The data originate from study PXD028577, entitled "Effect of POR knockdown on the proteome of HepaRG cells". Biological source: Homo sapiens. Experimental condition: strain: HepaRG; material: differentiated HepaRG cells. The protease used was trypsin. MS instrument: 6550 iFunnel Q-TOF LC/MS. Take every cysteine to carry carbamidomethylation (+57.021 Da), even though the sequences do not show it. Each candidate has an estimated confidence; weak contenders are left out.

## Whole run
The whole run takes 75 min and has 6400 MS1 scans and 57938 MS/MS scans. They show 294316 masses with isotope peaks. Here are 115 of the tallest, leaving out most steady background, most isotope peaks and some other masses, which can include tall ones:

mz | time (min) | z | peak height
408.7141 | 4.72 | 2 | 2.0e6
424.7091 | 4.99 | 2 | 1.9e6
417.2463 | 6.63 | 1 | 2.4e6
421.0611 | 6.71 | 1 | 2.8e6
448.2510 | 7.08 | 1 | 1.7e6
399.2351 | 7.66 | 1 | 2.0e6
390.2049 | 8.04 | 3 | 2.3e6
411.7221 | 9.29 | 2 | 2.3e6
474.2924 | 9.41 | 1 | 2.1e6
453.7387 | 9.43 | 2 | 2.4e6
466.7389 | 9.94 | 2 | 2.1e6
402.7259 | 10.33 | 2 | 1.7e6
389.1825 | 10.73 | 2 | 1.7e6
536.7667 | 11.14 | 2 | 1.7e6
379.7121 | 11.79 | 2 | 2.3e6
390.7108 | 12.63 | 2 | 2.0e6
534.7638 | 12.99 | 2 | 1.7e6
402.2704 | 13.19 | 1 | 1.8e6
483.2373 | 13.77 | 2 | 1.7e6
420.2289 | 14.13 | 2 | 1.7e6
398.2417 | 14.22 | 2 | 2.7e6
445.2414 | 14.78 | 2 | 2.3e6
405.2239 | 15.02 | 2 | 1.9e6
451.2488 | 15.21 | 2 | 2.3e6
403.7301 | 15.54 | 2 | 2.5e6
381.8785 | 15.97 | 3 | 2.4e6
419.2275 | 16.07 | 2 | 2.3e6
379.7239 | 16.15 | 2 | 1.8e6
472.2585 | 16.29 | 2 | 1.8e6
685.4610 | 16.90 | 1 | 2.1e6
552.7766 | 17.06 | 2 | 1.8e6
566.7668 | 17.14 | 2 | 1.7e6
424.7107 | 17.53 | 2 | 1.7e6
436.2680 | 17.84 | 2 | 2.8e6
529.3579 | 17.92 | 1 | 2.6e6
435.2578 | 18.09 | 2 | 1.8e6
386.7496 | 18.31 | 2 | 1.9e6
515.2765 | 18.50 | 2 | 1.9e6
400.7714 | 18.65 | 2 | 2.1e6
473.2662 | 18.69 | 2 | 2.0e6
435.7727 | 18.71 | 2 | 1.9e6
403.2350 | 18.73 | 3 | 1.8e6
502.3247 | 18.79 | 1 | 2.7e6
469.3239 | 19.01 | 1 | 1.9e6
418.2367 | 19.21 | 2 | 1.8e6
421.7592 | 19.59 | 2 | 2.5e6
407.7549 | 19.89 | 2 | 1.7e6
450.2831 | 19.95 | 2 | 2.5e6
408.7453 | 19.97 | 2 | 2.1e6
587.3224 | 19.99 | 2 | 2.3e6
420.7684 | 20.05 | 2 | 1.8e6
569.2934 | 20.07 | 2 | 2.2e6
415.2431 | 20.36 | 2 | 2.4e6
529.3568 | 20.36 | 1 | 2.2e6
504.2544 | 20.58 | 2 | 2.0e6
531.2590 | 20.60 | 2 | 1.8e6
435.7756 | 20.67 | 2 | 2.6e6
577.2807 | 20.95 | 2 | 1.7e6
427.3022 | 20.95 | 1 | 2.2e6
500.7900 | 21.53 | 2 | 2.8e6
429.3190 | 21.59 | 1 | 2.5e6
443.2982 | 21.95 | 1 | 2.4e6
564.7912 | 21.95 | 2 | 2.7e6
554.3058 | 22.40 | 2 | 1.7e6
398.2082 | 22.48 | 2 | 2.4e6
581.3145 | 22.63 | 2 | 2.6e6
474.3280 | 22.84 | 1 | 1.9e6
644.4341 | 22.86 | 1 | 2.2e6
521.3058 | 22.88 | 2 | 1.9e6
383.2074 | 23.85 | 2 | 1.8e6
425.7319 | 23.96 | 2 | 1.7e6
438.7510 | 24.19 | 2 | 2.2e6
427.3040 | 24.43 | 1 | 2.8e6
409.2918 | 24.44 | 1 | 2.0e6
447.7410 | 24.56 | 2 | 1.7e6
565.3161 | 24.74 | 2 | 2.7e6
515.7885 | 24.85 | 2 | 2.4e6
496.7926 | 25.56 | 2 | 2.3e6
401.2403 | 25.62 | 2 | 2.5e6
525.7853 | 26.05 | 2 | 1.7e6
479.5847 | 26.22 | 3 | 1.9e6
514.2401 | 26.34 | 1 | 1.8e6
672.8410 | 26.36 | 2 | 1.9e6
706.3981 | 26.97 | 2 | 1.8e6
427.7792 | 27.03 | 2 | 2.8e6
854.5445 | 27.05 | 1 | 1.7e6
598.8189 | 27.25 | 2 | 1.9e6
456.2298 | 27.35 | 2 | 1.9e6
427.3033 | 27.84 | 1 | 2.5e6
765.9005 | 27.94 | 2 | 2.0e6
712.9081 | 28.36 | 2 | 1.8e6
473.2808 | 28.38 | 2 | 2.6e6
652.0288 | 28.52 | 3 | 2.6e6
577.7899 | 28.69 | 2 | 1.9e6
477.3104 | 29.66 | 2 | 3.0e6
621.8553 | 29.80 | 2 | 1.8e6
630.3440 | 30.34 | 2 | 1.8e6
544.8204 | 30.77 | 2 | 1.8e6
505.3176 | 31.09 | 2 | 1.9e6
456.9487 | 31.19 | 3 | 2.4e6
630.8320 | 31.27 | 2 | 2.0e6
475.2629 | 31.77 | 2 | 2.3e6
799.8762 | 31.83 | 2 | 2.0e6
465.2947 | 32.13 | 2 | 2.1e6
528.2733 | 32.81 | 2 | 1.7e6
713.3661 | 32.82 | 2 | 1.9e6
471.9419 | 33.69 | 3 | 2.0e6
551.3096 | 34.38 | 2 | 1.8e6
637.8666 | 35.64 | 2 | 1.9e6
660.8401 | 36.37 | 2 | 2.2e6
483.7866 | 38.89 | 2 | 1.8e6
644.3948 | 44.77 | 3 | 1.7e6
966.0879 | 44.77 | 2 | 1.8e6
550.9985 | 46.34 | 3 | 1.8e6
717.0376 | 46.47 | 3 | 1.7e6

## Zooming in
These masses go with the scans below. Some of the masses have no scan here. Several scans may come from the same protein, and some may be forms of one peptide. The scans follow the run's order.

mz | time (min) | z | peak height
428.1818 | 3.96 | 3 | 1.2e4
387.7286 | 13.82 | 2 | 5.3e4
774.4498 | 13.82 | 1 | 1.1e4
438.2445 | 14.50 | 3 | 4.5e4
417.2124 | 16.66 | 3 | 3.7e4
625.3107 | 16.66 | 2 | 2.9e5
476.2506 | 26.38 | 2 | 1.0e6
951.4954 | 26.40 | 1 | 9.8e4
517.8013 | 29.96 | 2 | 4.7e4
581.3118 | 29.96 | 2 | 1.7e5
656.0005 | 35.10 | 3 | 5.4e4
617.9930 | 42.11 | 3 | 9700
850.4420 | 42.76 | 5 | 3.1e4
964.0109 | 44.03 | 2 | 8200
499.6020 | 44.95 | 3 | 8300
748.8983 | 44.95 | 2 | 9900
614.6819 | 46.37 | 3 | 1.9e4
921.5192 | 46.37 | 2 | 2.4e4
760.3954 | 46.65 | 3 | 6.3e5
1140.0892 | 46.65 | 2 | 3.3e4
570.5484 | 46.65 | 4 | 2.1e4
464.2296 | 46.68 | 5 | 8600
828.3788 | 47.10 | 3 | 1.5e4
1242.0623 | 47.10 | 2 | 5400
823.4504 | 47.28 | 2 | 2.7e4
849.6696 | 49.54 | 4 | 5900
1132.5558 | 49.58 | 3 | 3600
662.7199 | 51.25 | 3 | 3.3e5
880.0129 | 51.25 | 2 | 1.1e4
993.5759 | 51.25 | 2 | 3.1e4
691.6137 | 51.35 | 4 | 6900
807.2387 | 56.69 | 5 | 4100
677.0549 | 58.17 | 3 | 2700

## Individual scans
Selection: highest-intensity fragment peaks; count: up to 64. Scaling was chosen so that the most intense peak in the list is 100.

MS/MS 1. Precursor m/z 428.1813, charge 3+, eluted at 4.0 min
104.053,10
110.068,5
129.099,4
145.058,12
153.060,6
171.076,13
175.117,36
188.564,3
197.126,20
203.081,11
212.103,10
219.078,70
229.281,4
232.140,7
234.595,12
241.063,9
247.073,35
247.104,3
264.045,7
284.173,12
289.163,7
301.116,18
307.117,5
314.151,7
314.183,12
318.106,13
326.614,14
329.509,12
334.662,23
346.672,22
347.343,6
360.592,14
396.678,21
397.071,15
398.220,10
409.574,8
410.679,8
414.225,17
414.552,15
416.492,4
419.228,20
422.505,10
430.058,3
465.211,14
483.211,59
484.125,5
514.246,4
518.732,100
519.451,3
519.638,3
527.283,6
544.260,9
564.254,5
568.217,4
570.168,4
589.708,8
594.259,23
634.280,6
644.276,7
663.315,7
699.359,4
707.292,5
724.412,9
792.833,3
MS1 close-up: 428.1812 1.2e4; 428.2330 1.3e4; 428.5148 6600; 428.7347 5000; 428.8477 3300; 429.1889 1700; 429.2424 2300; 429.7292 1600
ID: DMAPSHCAEHK - fairly confident
What each peak is: 518.732 (y9++); 219.078 (a2); 483.211 (y8++); 247.073 (b2); 318.106 (b3); 284.173 (y2); 422.505 (precursor-NH3+++); 104.053 (imm M); 644.276 (y5); 110.068 (imm H)

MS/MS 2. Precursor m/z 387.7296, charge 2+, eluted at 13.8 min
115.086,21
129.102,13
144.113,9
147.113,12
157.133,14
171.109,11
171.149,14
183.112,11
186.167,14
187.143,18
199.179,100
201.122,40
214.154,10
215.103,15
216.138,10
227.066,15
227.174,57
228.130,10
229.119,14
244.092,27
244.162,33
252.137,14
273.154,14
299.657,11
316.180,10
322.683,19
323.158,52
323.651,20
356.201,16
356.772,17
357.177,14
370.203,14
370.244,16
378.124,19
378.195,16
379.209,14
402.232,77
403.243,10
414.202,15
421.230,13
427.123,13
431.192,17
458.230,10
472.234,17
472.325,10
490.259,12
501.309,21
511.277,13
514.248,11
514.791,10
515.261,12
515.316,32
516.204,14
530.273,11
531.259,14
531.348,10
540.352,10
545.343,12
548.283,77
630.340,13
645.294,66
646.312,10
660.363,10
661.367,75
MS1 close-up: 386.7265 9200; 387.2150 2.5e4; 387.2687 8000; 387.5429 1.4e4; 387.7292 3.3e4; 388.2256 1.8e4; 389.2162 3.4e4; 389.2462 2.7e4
ID: LLCGAIK - fairly confident
What each peak is: 199.179 (a2); 548.283 (y5); 661.367 (y6); 227.174 (b2); 370.244 (y4-H2O); 531.259 (y5-NH3); 379.209 (precursor-NH3++); 129.102 (y1-H2O); 515.261 (b5); 147.113 (y1)
Likely interfering peptide: MKGNVDISAPK/3 at m/z 387.21, with 402.232 (y4); 515.316 (y5); 530.273 (b5); 630.340 (y6); 645.294 (b6)

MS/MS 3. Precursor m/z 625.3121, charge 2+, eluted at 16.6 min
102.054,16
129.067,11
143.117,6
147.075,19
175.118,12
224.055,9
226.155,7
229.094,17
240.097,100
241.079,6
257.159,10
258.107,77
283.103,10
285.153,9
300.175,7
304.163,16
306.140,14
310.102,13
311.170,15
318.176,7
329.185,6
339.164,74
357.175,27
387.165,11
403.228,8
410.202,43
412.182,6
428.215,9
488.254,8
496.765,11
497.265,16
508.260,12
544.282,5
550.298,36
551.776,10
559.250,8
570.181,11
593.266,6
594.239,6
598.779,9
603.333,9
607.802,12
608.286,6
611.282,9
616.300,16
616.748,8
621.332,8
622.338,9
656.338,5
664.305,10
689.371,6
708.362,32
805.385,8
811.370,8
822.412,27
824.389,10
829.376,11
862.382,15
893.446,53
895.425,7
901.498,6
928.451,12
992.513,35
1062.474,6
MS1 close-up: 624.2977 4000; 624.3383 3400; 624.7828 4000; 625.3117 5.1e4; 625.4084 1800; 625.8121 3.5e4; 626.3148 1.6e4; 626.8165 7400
ID: EQVANSAFVER - confident
What each peak is: 240.097 (b2-H2O); 258.107 (b2); 339.164 (b3-H2O); 893.446 (y8); 410.202 (b4-H2O); 550.298 (y4); 992.513 (y9); 708.362 (y6); 357.175 (b3); 822.412 (y7); 304.163 (y2); 616.300 (precursor-H2O++); 102.054 (a1); 311.170 (y5++); 175.118 (y1); 928.451 (b9-H2O); 496.765 (y9++); 829.376 (b8-H2O); 551.776 (y10-H2O++); 611.282 (b6-H2O); 285.153 (internal-VAN); 428.215 (b4); 621.332 (y5); 805.385 (y7-NH3); 488.254 (y9-NH3++); 403.228 (y3); 329.185 (a3); 241.079 (b2-NH3)

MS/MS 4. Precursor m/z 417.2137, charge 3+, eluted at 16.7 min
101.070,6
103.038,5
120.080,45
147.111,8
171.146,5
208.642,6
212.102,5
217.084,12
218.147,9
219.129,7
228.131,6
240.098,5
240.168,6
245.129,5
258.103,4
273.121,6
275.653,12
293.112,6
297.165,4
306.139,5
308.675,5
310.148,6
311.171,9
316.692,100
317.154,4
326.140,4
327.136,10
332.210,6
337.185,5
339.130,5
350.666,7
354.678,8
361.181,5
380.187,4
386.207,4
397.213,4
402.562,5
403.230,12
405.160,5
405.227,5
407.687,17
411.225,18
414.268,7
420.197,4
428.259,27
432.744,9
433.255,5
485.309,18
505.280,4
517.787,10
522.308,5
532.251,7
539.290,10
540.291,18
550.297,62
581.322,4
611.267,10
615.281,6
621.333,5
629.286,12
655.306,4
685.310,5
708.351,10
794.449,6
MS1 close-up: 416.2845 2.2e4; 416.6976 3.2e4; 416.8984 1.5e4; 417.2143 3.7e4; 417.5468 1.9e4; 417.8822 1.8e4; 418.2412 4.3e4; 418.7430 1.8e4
Same neutral mass as scan 3, in a different charge state and at about the same time. Recurring here: scan 3's y3, y4, y5 and y5++.
ID: EQVANSAFVER - leaning
What each peak is: 550.297 (y4); 120.080 (imm F); 275.653 (y4++); 403.230 (y3); 629.286 (b6); 311.171 (y5++); 101.070 (imm Q); 273.121 (internal-ANS); 621.333 (y5); 240.098 (b2-H2O); 386.207 (y3-NH3)

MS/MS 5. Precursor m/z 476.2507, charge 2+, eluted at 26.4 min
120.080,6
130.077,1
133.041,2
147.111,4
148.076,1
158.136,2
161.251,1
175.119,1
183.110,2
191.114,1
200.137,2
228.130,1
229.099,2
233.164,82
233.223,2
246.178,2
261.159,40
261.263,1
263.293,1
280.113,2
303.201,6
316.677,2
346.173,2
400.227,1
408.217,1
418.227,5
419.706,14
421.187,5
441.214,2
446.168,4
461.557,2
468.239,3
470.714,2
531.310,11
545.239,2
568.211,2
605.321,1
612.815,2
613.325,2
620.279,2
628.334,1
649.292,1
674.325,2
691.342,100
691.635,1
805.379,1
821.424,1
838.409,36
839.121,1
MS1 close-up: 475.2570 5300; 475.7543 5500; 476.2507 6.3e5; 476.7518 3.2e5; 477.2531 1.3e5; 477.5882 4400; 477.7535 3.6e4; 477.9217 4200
ID: IFCLDGVK - confident
What each peak is: 691.342 (y6); 233.164 (a2); 261.159 (b2); 838.409 (y7); 419.706 (y7++); 531.310 (y5); 303.201 (y3); 120.080 (imm F); 421.187 (b3); 418.227 (y4); 147.111 (y1); 446.168 (internal-CLDG); 674.325 (y6-NH3); 246.178 (y2); 346.173 (y6++); 133.041 (imm C(cam)); 805.379 (b7); 649.292 (b5)

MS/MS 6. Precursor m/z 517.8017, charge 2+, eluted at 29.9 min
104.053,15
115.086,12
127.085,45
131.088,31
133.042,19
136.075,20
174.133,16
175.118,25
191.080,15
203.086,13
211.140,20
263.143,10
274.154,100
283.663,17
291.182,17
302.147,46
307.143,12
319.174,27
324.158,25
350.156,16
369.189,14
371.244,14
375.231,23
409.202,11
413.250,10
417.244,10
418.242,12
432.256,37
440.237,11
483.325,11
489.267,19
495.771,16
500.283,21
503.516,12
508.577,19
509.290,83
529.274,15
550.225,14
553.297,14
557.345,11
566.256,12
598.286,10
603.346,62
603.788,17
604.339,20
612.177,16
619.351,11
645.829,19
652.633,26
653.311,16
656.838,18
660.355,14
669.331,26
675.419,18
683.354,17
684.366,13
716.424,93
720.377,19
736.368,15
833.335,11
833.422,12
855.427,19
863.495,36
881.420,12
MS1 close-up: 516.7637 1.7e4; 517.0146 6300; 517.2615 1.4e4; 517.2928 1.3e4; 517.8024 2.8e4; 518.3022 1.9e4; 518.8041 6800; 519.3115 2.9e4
ID: K[+43.0058]FLSVLER - leaning; else [+43.0058]-KFLSVLER - doubtful
What each peak is (first sequence): 716.424 (y6); 509.290 (precursor-NH3++); 603.346 (y5); 302.147 (b2-NH3); 432.256 (b3); 863.495 (y7); 319.174 (b2); 175.118 (y1); 291.182 (a2); 417.244 (y3)

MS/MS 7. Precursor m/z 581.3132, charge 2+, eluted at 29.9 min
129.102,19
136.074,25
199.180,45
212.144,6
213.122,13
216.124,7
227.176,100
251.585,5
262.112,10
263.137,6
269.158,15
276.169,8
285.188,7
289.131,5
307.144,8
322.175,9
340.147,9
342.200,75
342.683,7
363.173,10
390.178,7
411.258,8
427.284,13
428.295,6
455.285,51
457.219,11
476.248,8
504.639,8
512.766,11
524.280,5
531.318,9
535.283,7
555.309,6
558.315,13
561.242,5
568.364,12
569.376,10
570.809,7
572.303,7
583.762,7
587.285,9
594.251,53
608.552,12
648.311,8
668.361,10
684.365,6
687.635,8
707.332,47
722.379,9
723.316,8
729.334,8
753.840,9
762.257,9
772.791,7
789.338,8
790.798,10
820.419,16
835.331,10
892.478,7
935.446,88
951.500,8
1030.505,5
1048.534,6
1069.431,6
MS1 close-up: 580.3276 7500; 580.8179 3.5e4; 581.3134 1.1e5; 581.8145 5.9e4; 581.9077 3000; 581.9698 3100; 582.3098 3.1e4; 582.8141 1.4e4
ID: ILDILGETCK - confident
What each peak is: 227.176 (b2); 935.446 (y8); 342.200 (b3); 594.251 (y5); 455.285 (b4); 707.332 (y6); 199.180 (a2); 129.102 (y1-H2O); 820.419 (y7); 568.364 (b5); 307.144 (y2); 390.178 (y3-H2O); 572.303 (precursor-H2O++); 1048.534 (y9); 289.131 (y2-H2O); 1030.505 (y9-H2O)

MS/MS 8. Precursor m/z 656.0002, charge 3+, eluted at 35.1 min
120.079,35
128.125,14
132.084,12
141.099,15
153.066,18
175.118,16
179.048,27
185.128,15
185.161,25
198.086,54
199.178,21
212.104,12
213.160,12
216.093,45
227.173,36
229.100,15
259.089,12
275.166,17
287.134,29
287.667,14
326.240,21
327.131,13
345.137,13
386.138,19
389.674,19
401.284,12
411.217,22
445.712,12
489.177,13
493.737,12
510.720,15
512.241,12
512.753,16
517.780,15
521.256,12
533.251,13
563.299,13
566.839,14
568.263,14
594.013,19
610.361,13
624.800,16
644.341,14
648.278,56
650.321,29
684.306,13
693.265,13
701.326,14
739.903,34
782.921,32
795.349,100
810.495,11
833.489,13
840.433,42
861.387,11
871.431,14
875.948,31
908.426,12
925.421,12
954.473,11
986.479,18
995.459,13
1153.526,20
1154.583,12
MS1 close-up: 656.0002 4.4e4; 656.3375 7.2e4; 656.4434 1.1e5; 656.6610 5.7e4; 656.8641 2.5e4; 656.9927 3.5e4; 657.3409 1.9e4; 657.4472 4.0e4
ID: GSAADSEESPAIEAIHLLR - fairly confident
What each peak is: 198.086 (b3-H2O); 840.433 (y15++); 782.921 (y14++); 875.948 (y16++); 287.134 (b4); 650.321 (precursor-NH3+++); 175.118 (y1); 566.839 (y10++); 345.137 (internal-SAAD); 610.361 (y11++); 833.489 (y7-H2O); 401.284 (y3)

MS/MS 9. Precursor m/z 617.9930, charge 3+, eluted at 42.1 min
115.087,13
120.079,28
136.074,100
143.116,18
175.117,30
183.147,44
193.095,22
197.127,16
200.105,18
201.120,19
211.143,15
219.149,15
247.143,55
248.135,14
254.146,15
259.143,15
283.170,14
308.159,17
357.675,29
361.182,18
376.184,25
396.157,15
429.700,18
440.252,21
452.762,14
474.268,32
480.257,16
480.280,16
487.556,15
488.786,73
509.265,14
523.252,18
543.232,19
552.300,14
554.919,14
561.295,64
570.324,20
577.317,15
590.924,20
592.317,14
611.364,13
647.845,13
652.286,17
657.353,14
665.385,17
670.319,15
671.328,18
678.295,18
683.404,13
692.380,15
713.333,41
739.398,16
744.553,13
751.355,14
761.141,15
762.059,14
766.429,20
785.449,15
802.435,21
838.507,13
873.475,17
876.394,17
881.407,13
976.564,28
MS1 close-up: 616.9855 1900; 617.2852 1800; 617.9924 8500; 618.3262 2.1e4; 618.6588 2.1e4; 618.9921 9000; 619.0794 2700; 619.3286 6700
ID: [+43.0058]-HSQFIGYPITLYLEK - leaning
What each peak is: 136.074 (imm Y); 488.786 (y8++); 713.333 (b6); 120.079 (imm F); 976.564 (y8); 766.429 (y6); 543.232 (b4); 429.700 (b7-H2O++); 665.385 (y5); 876.394 (b7); 396.157 (b3); 552.300 (y4)

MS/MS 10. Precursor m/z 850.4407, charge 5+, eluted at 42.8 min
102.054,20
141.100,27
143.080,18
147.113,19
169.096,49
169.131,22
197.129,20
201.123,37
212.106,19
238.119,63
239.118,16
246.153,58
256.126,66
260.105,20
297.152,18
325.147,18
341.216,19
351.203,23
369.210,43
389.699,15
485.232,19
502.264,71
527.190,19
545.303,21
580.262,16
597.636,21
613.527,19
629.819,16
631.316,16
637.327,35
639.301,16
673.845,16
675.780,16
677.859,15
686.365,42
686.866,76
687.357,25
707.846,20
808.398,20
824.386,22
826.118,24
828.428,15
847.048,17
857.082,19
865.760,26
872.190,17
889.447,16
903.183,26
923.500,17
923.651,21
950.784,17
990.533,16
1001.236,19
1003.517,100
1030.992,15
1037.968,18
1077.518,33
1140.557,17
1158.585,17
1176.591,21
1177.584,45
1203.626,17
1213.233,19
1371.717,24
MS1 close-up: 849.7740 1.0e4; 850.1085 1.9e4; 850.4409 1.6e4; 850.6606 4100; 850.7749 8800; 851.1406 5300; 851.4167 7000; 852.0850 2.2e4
ID: no confident match

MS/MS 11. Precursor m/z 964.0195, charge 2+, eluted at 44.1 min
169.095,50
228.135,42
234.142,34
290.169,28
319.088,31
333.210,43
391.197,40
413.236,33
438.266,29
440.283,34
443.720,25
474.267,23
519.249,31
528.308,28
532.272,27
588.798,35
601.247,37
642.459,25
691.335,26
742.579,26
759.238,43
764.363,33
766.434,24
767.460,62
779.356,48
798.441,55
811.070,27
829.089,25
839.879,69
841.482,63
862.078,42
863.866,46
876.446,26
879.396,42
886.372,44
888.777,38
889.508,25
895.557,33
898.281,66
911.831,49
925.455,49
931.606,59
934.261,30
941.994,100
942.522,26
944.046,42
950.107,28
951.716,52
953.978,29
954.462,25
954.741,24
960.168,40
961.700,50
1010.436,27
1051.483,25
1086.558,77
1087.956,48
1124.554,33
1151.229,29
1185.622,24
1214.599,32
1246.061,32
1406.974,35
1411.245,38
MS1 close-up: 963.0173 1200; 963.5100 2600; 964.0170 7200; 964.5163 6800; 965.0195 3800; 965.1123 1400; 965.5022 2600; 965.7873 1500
ID: LPAPLSYVPVPMTGLTDR - tentative
What each peak is: 1086.558 (y10); 841.482 (b8); 391.197 (y3); 1185.622 (y11)

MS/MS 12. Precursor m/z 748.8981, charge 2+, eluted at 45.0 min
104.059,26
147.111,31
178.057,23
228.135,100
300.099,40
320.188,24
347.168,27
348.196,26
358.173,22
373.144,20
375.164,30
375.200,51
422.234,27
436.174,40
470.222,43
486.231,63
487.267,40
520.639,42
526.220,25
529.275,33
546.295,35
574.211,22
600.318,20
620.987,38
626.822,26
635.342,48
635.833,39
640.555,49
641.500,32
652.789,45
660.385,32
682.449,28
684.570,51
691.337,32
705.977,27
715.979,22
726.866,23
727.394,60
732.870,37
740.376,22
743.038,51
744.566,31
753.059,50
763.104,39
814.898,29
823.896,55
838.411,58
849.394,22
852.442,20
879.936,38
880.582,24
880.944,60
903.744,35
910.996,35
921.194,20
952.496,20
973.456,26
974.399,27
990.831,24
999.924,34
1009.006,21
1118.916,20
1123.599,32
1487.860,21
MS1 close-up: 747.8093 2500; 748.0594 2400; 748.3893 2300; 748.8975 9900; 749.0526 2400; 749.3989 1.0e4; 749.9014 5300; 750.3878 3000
Against scan 5, the neutral mass is about 545.29 Da heavier. Recurring here: scan 5's y1, y6 and y7.
ID: NLFK[+43.0058]IFCLDGVK - fairly confident
What each peak is: 228.135 (b2); 838.411 (y7); 375.200 (b3); 635.342 (y10++); 546.295 (b4); 529.275 (b4-NH3); 691.337 (y6); 147.111 (y1); 626.822 (y10-NH3++); 740.376 (precursor-NH3++); 358.173 (b3-NH3)

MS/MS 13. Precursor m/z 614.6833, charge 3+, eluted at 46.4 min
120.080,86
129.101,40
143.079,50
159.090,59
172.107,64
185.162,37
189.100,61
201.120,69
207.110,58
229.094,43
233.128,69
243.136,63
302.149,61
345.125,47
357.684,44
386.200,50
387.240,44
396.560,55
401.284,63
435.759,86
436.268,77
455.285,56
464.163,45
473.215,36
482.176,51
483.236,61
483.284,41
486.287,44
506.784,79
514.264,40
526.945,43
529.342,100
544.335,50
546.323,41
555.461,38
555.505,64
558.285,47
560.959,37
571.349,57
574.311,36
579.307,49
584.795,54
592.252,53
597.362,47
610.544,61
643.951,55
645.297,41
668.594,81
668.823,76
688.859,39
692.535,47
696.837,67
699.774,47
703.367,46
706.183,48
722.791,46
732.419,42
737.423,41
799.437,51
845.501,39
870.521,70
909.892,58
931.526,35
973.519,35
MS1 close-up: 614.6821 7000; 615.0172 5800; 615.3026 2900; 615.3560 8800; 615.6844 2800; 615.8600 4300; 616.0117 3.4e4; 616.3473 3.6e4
ID: LGMIAGGTGITPMLQLIR - fairly confident
What each peak is: 529.342 (y4); 435.759 (y7++); 870.521 (y7); 401.284 (y3); 302.149 (b3); 571.349 (y10++); 387.240 (y6++); 486.287 (y8++)

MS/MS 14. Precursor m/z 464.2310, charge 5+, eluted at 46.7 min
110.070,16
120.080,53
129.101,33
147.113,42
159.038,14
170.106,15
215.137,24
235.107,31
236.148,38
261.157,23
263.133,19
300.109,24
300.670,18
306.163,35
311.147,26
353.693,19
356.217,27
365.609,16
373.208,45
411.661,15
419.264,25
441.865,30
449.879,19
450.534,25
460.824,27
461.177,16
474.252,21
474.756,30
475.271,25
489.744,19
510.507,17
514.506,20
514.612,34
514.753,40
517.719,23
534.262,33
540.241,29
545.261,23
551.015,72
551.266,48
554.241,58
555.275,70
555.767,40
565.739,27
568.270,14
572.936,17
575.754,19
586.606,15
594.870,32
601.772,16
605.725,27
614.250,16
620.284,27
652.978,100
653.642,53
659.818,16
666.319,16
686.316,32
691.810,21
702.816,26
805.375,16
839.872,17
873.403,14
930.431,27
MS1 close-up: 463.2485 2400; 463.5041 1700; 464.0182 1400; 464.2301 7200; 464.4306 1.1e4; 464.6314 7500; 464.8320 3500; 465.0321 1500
ID: VYVPTGFSAFPFELLHTPEK with a calcium ion in place of two protons (+37.947 Da) (unlocalised) - doubtful
What each peak is: 120.080 (imm F); 373.208 (y3); 147.113 (y1); 306.163 (y5++); 129.101 (y1-H2O); 460.824 (precursor-NH3^5); 620.284 (y16+++); 474.252 (y4); 353.693 (y6-H2O++); 110.070 (imm H); 586.606 (y15+++)

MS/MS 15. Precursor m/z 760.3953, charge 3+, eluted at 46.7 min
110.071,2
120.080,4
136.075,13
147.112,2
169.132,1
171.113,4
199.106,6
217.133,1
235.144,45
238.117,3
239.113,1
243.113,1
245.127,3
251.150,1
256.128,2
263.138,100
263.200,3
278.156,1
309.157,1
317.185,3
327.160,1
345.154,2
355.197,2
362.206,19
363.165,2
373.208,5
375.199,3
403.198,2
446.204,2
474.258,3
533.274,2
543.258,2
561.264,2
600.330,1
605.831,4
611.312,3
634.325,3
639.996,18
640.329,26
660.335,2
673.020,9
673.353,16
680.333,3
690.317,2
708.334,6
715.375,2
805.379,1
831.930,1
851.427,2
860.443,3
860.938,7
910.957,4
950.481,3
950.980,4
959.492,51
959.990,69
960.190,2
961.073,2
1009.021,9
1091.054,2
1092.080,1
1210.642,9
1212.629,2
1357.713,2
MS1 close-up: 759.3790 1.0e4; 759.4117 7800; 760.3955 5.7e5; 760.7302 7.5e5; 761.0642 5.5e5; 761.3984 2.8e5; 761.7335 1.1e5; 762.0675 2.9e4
ID: VYVPTGFSAFPFELLHTPEK - confident
What each peak is: 263.138 (b2); 959.990 (y17++ isotope); 959.492 (y17++); 235.144 (a2); 640.329 (y17+++ isotope); 362.206 (b3); 639.996 (y17+++); 673.353 (y18+++ isotope); 136.075 (imm Y); 1210.642 (y10); 1009.021 (y18++); 673.020 (y18+++); 860.938 (y15++ isotope); 199.106 (internal-PT); 373.208 (y3); 120.080 (imm F); 171.113 (internal-PT-CO); 910.957 (y16++); 605.831 (y10++); 950.980 (y17-NH3++); 860.443 (y15++); 474.258 (y4); 238.117 (internal-PTG-H2O); 611.312 (y5); 950.481 (y17-H2O++); 245.127 (b2-H2O); 147.112 (y1); 1357.713 (y11); 110.071 (imm H); 256.128 (internal-PTG); 355.197 (y3-H2O); 403.198 (internal-PTGF); 363.165 (internal-GFSA); 561.264 (internal-PTGFSA); 851.427 (b8); 251.150 (internal-LH); 239.113 (internal-HT); 831.930 (y14++)

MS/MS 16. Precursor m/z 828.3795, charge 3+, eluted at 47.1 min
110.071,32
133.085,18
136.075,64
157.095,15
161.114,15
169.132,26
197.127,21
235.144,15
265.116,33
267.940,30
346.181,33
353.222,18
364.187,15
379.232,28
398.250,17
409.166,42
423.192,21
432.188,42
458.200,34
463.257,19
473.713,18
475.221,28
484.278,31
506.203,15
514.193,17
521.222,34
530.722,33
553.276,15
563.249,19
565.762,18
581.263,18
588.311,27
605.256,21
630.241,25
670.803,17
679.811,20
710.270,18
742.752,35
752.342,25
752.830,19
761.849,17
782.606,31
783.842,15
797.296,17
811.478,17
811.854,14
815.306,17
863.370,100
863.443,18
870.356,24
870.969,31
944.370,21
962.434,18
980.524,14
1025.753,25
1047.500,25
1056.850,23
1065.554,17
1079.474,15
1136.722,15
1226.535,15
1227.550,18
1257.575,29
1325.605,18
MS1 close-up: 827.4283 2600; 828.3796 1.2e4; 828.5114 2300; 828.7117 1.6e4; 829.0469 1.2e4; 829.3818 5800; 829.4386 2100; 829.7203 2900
ID: EPEAFDWSPVVTYVCDLEGNR - fairly confident
What each peak is: 863.370 (y7); 136.075 (imm Y); 432.188 (y7++); 409.166 (b4-H2O); 458.200 (y4-NH3); 346.181 (y3); 1257.575 (b11); 475.221 (y4); 588.311 (y5); 944.370 (b8-H2O); 605.256 (y10-NH3++); 563.249 (y9++); 1325.605 (y11); 962.434 (y8); 1226.535 (y10); 364.187 (internal-VTY)

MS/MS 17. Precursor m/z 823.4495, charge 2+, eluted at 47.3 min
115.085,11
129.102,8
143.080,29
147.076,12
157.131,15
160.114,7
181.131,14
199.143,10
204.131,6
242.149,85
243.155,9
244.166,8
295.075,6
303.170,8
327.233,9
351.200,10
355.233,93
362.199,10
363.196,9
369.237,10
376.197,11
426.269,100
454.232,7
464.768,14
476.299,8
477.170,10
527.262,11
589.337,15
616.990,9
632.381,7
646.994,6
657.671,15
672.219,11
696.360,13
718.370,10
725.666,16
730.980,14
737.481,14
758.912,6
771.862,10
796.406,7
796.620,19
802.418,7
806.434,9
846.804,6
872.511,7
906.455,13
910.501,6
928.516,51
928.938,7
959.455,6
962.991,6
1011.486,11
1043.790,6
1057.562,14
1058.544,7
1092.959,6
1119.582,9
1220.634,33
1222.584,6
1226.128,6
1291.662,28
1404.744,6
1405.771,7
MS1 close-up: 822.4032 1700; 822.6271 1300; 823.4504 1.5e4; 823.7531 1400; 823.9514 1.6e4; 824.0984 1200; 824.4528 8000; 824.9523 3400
ID: unidentified

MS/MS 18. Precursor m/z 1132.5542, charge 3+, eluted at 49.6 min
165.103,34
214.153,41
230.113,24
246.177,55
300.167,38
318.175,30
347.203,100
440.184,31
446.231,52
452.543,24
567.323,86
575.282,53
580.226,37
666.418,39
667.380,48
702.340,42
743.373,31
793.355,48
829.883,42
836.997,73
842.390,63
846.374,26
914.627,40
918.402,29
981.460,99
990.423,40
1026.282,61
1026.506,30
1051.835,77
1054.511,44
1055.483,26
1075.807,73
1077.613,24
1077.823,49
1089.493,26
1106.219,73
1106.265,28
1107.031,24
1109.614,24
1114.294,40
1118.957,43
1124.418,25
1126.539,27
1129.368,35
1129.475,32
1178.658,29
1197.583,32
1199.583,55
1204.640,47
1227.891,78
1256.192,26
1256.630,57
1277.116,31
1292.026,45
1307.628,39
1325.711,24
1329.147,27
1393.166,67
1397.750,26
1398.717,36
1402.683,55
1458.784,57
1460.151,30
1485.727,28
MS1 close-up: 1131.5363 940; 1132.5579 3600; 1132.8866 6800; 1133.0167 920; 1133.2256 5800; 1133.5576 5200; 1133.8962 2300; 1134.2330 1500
ID: LGFQEFYIQGGDWGSLICTNMAQLVPSHVK - fairly confident
What each peak is: 981.460 (b8-NH3); 567.323 (y5); 1199.583 (y22++); 1402.683 (y25-NH3++); 246.177 (y2); 575.282 (b5); 446.231 (b4); 300.167 (b3-H2O); 318.175 (b3); 1329.147 (y24-NH3++); 1126.539 (b9); 1107.031 (y20++); 1109.614 (y10)

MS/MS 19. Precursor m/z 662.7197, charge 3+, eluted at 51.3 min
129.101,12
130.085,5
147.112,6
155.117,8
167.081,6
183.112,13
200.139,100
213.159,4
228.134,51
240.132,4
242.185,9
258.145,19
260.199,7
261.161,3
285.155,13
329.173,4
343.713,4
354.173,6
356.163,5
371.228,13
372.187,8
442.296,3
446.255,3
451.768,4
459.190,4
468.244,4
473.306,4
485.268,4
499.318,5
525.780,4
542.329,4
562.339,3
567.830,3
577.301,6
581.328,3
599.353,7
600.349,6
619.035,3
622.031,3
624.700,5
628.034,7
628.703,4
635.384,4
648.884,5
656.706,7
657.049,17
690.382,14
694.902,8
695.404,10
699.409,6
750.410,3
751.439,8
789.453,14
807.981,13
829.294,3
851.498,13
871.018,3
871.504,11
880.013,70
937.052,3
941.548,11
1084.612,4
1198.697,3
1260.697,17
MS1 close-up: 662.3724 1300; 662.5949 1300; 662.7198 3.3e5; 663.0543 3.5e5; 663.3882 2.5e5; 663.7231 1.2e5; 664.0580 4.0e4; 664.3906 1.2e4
ID: NLGSLLKPGGFLVIMDALK - confident
What each peak is: 200.139 (a2); 880.013 (y17++); 228.134 (b2); 258.145 (internal-LGS); 657.049 (precursor-NH3+++); 1260.697 (y12); 789.453 (y7); 690.382 (y6); 371.228 (internal-LGSL); 851.498 (y16++); 807.981 (y15++); 285.155 (b3); 129.101 (y1-H2O); 871.504 (y17-NH3++); 695.404 (y13++ isotope); 242.185 (y2-H2O); 372.187 (b4); 694.902 (y13++); 751.439 (y14++); 656.706 (precursor-H2O+++); 599.353 (b12++); 260.199 (y2); 354.173 (b4-H2O); 147.112 (y1); 577.301 (y5); 648.884 (b13++); 130.085 (y1-NH3); 624.700 (y18+++); 468.244 (b5-NH3); 213.159 (internal-LV); 451.768 (y8++); 1084.612 (b11); 485.268 (b5); 240.132 (internal-LGS-H2O); 446.255 (y4); 871.018 (y17-H2O++); 581.328 (b6-NH3); 261.161 (internal-FL)

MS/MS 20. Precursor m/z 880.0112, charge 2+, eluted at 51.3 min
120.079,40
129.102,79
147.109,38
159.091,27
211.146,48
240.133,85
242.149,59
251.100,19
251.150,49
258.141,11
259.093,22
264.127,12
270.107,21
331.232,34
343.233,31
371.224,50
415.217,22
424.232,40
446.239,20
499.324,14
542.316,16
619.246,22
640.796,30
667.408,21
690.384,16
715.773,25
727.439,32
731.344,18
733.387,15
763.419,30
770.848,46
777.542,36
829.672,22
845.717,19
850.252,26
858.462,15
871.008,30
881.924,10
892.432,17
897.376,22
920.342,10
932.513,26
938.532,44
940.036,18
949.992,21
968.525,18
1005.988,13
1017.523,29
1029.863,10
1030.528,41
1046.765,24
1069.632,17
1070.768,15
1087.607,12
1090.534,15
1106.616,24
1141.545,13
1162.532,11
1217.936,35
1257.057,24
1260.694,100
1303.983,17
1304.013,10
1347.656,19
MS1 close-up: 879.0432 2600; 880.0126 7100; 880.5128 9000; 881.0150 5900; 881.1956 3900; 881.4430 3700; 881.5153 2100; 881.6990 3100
Relative to scan 19, this peptide measures about 227.13 Da lighter. The two peak together, so the shorter may have broken off the longer in the ion source. Recurring here: scan 19's y1, y6 and y12. Moved by the same mass: scan 19's b5 to 258.141 (b3 here).
ID: GSLLKPGGFLVIMDALK - leaning
What each peak is: 1260.694 (y12); 240.133 (b3-H2O); 129.102 (y1-H2O); 371.224 (b4); 120.079 (imm F); 147.109 (y1); 331.232 (y3); 343.233 (a4); 871.008 (precursor-H2O++); 1106.616 (y10); 1069.632 (b11); 690.384 (y6); 499.324 (b5); 258.141 (b3)

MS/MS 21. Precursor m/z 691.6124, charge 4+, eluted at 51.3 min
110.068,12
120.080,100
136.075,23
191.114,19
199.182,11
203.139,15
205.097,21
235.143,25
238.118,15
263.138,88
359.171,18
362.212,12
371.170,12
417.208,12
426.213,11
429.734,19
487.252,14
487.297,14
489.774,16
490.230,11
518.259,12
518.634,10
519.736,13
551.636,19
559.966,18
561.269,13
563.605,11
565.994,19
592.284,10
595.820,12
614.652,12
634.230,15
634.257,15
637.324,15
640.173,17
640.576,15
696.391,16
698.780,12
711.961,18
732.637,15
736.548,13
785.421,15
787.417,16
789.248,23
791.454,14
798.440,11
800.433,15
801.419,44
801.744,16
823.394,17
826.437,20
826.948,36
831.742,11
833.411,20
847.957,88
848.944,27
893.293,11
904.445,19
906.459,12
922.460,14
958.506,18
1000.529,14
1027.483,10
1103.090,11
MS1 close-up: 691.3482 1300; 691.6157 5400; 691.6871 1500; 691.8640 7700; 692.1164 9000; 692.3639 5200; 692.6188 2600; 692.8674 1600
ID: VYVPTGFSAFPFELLHTPEK[+43.0058]WVR - tentative
What each peak is: 120.080 (imm F); 263.138 (b2); 847.957 (y13++); 801.419 (y20+++); 235.143 (a2); 136.075 (imm Y); 833.411 (b8-H2O); 904.445 (b9-H2O); 958.506 (y7); 922.460 (b9); 487.252 (internal-PFEL); 1000.529 (y16++); 561.269 (internal-PTGFSA); 614.652 (y14+++); 362.212 (b3); 110.068 (imm H); 595.820 (y9-H2O++); 490.230 (internal-PTGFS)

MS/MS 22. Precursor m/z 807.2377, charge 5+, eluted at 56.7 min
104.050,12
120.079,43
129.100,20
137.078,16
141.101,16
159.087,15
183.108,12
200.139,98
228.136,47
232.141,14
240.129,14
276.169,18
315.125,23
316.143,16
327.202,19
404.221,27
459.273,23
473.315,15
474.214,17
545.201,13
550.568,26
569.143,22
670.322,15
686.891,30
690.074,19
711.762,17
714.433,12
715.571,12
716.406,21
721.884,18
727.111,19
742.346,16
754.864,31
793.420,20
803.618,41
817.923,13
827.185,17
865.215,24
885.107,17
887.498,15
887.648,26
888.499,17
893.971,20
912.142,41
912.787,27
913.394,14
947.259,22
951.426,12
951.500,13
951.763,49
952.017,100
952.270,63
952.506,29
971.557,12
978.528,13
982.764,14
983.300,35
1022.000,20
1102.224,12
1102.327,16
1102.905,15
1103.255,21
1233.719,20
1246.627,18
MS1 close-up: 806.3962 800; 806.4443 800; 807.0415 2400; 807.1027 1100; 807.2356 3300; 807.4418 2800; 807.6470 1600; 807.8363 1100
ID: none found

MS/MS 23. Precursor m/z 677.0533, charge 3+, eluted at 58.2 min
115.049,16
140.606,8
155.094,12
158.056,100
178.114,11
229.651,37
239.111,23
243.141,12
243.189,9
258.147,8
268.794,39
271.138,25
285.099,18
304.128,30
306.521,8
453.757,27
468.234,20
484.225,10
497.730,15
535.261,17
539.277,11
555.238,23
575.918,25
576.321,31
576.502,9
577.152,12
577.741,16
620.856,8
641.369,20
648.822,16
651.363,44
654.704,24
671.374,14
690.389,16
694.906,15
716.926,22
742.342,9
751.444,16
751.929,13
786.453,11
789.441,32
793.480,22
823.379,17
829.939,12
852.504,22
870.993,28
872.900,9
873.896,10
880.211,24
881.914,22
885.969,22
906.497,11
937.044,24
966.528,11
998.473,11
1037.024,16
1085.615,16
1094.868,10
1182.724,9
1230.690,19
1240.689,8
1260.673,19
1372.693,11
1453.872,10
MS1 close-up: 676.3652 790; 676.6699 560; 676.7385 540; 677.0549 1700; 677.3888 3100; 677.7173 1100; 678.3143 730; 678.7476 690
ID: [+43.0058]-NLGSLLKPGGFLVIMDALK - doubtful
What each peak is: 158.056 (b1); 789.441 (y7); 870.993 (y17-H2O++); 453.757 (b9-NH3++); 271.138 (b2); 641.369 (b6); 751.444 (y14++); 690.389 (y6); 694.906 (y13++); 671.374 (precursor-NH3+++); 243.141 (a2); 906.497 (b9-NH3); 1240.689 (b12); 620.856 (b12++)

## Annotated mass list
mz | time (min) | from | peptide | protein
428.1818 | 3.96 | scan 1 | DMAPSHCAEHK | H6PD
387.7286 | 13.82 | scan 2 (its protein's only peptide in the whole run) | LLCGAIK | FMO2 (rests on one peptide)
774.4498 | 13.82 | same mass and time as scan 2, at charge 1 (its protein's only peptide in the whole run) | LLCGAIK | FMO2 (rests on one peptide)
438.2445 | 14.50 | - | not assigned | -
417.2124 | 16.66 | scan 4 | EQVANSAFVER (uncertain) | HSP90AB1 (or a close relative), if the peptide is right
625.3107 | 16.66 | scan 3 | EQVANSAFVER | HSP90AB1 (or a close relative)
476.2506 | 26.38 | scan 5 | IFCLDGVK | NNMT
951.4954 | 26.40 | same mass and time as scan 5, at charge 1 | IFCLDGVK | NNMT
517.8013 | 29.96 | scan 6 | K[+43.0058]FLSVLER (site uncertain) | EPHX1
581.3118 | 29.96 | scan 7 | ILDILGETCK | SAFB (or a close relative)
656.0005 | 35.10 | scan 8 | GSAADSEESPAIEAIHLLR | ALAD
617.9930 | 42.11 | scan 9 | [+43.0058]-HSQFIGYPITLYLEK (uncertain) | HSP90AB1 (or a close relative), if the peptide is right
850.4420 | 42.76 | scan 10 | not assigned | -
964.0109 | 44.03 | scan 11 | LPAPLSYVPVPMTGLTDR (uncertain) | UGT2A3, if the peptide is right
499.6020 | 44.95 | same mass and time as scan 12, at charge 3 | NLFK[+43.0058]IFCLDGVK | NNMT
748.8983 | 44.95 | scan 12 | NLFK[+43.0058]IFCLDGVK | NNMT
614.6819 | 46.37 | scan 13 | LGMIAGGTGITPMLQLIR | CYB5R1 (or a close relative)
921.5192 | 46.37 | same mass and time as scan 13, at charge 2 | LGMIAGGTGITPMLQLIR | CYB5R1 (or a close relative)
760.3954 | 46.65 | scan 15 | VYVPTGFSAFPFELLHTPEK | EPHX1
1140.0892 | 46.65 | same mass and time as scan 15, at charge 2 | VYVPTGFSAFPFELLHTPEK | EPHX1
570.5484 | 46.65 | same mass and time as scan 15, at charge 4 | VYVPTGFSAFPFELLHTPEK | EPHX1
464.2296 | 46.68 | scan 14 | VYVPTGFSAFPFELLHTPEK, carrying a calcium ion in place of two protons (+37.947 Da) at an undetermined site (only a guess) | EPHX1, if the peptide is right
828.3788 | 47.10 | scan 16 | EPEAFDWSPVVTYVCDLEGNR | NNMT
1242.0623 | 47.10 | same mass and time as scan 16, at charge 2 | EPEAFDWSPVVTYVCDLEGNR | NNMT
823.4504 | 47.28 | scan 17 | not assigned | -
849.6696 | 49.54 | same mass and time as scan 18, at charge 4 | LGFQEFYIQGGDWGSLICTNMAQLVPSHVK | EPHX1
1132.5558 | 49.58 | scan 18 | LGFQEFYIQGGDWGSLICTNMAQLVPSHVK | EPHX1
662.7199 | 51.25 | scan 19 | NLGSLLKPGGFLVIMDALK | NNMT
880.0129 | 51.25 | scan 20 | GSLLKPGGFLVIMDALK (uncertain) | NNMT, if the peptide is right
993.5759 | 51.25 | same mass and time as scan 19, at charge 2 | NLGSLLKPGGFLVIMDALK | NNMT
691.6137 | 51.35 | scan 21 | VYVPTGFSAFPFELLHTPEK[+43.0058]WVR (only a guess) | EPHX1, if the peptide is right
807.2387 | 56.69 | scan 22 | not assigned | -
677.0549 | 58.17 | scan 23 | [+43.0058]-NLGSLLKPGGFLVIMDALK (only a guess) | NNMT, if the peptide is right

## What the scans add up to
- Scans 5, 12, 16 and 19: 4 peptides of Nicotinamide N-methyltransferase (NNMT, P40261). These scans cover residues 44-55, 101-121 and 182-200 of its 264 residues. Scans 20 and 23 may belong here too.
- Scans 6, 15 and 18: 3 peptides of Epoxide hydrolase 1 (EPHX1, P07099). These scans cover residues 215-244, 392-411 and 447-454 of its 455 residues. Scans 14 and 21 may belong here too.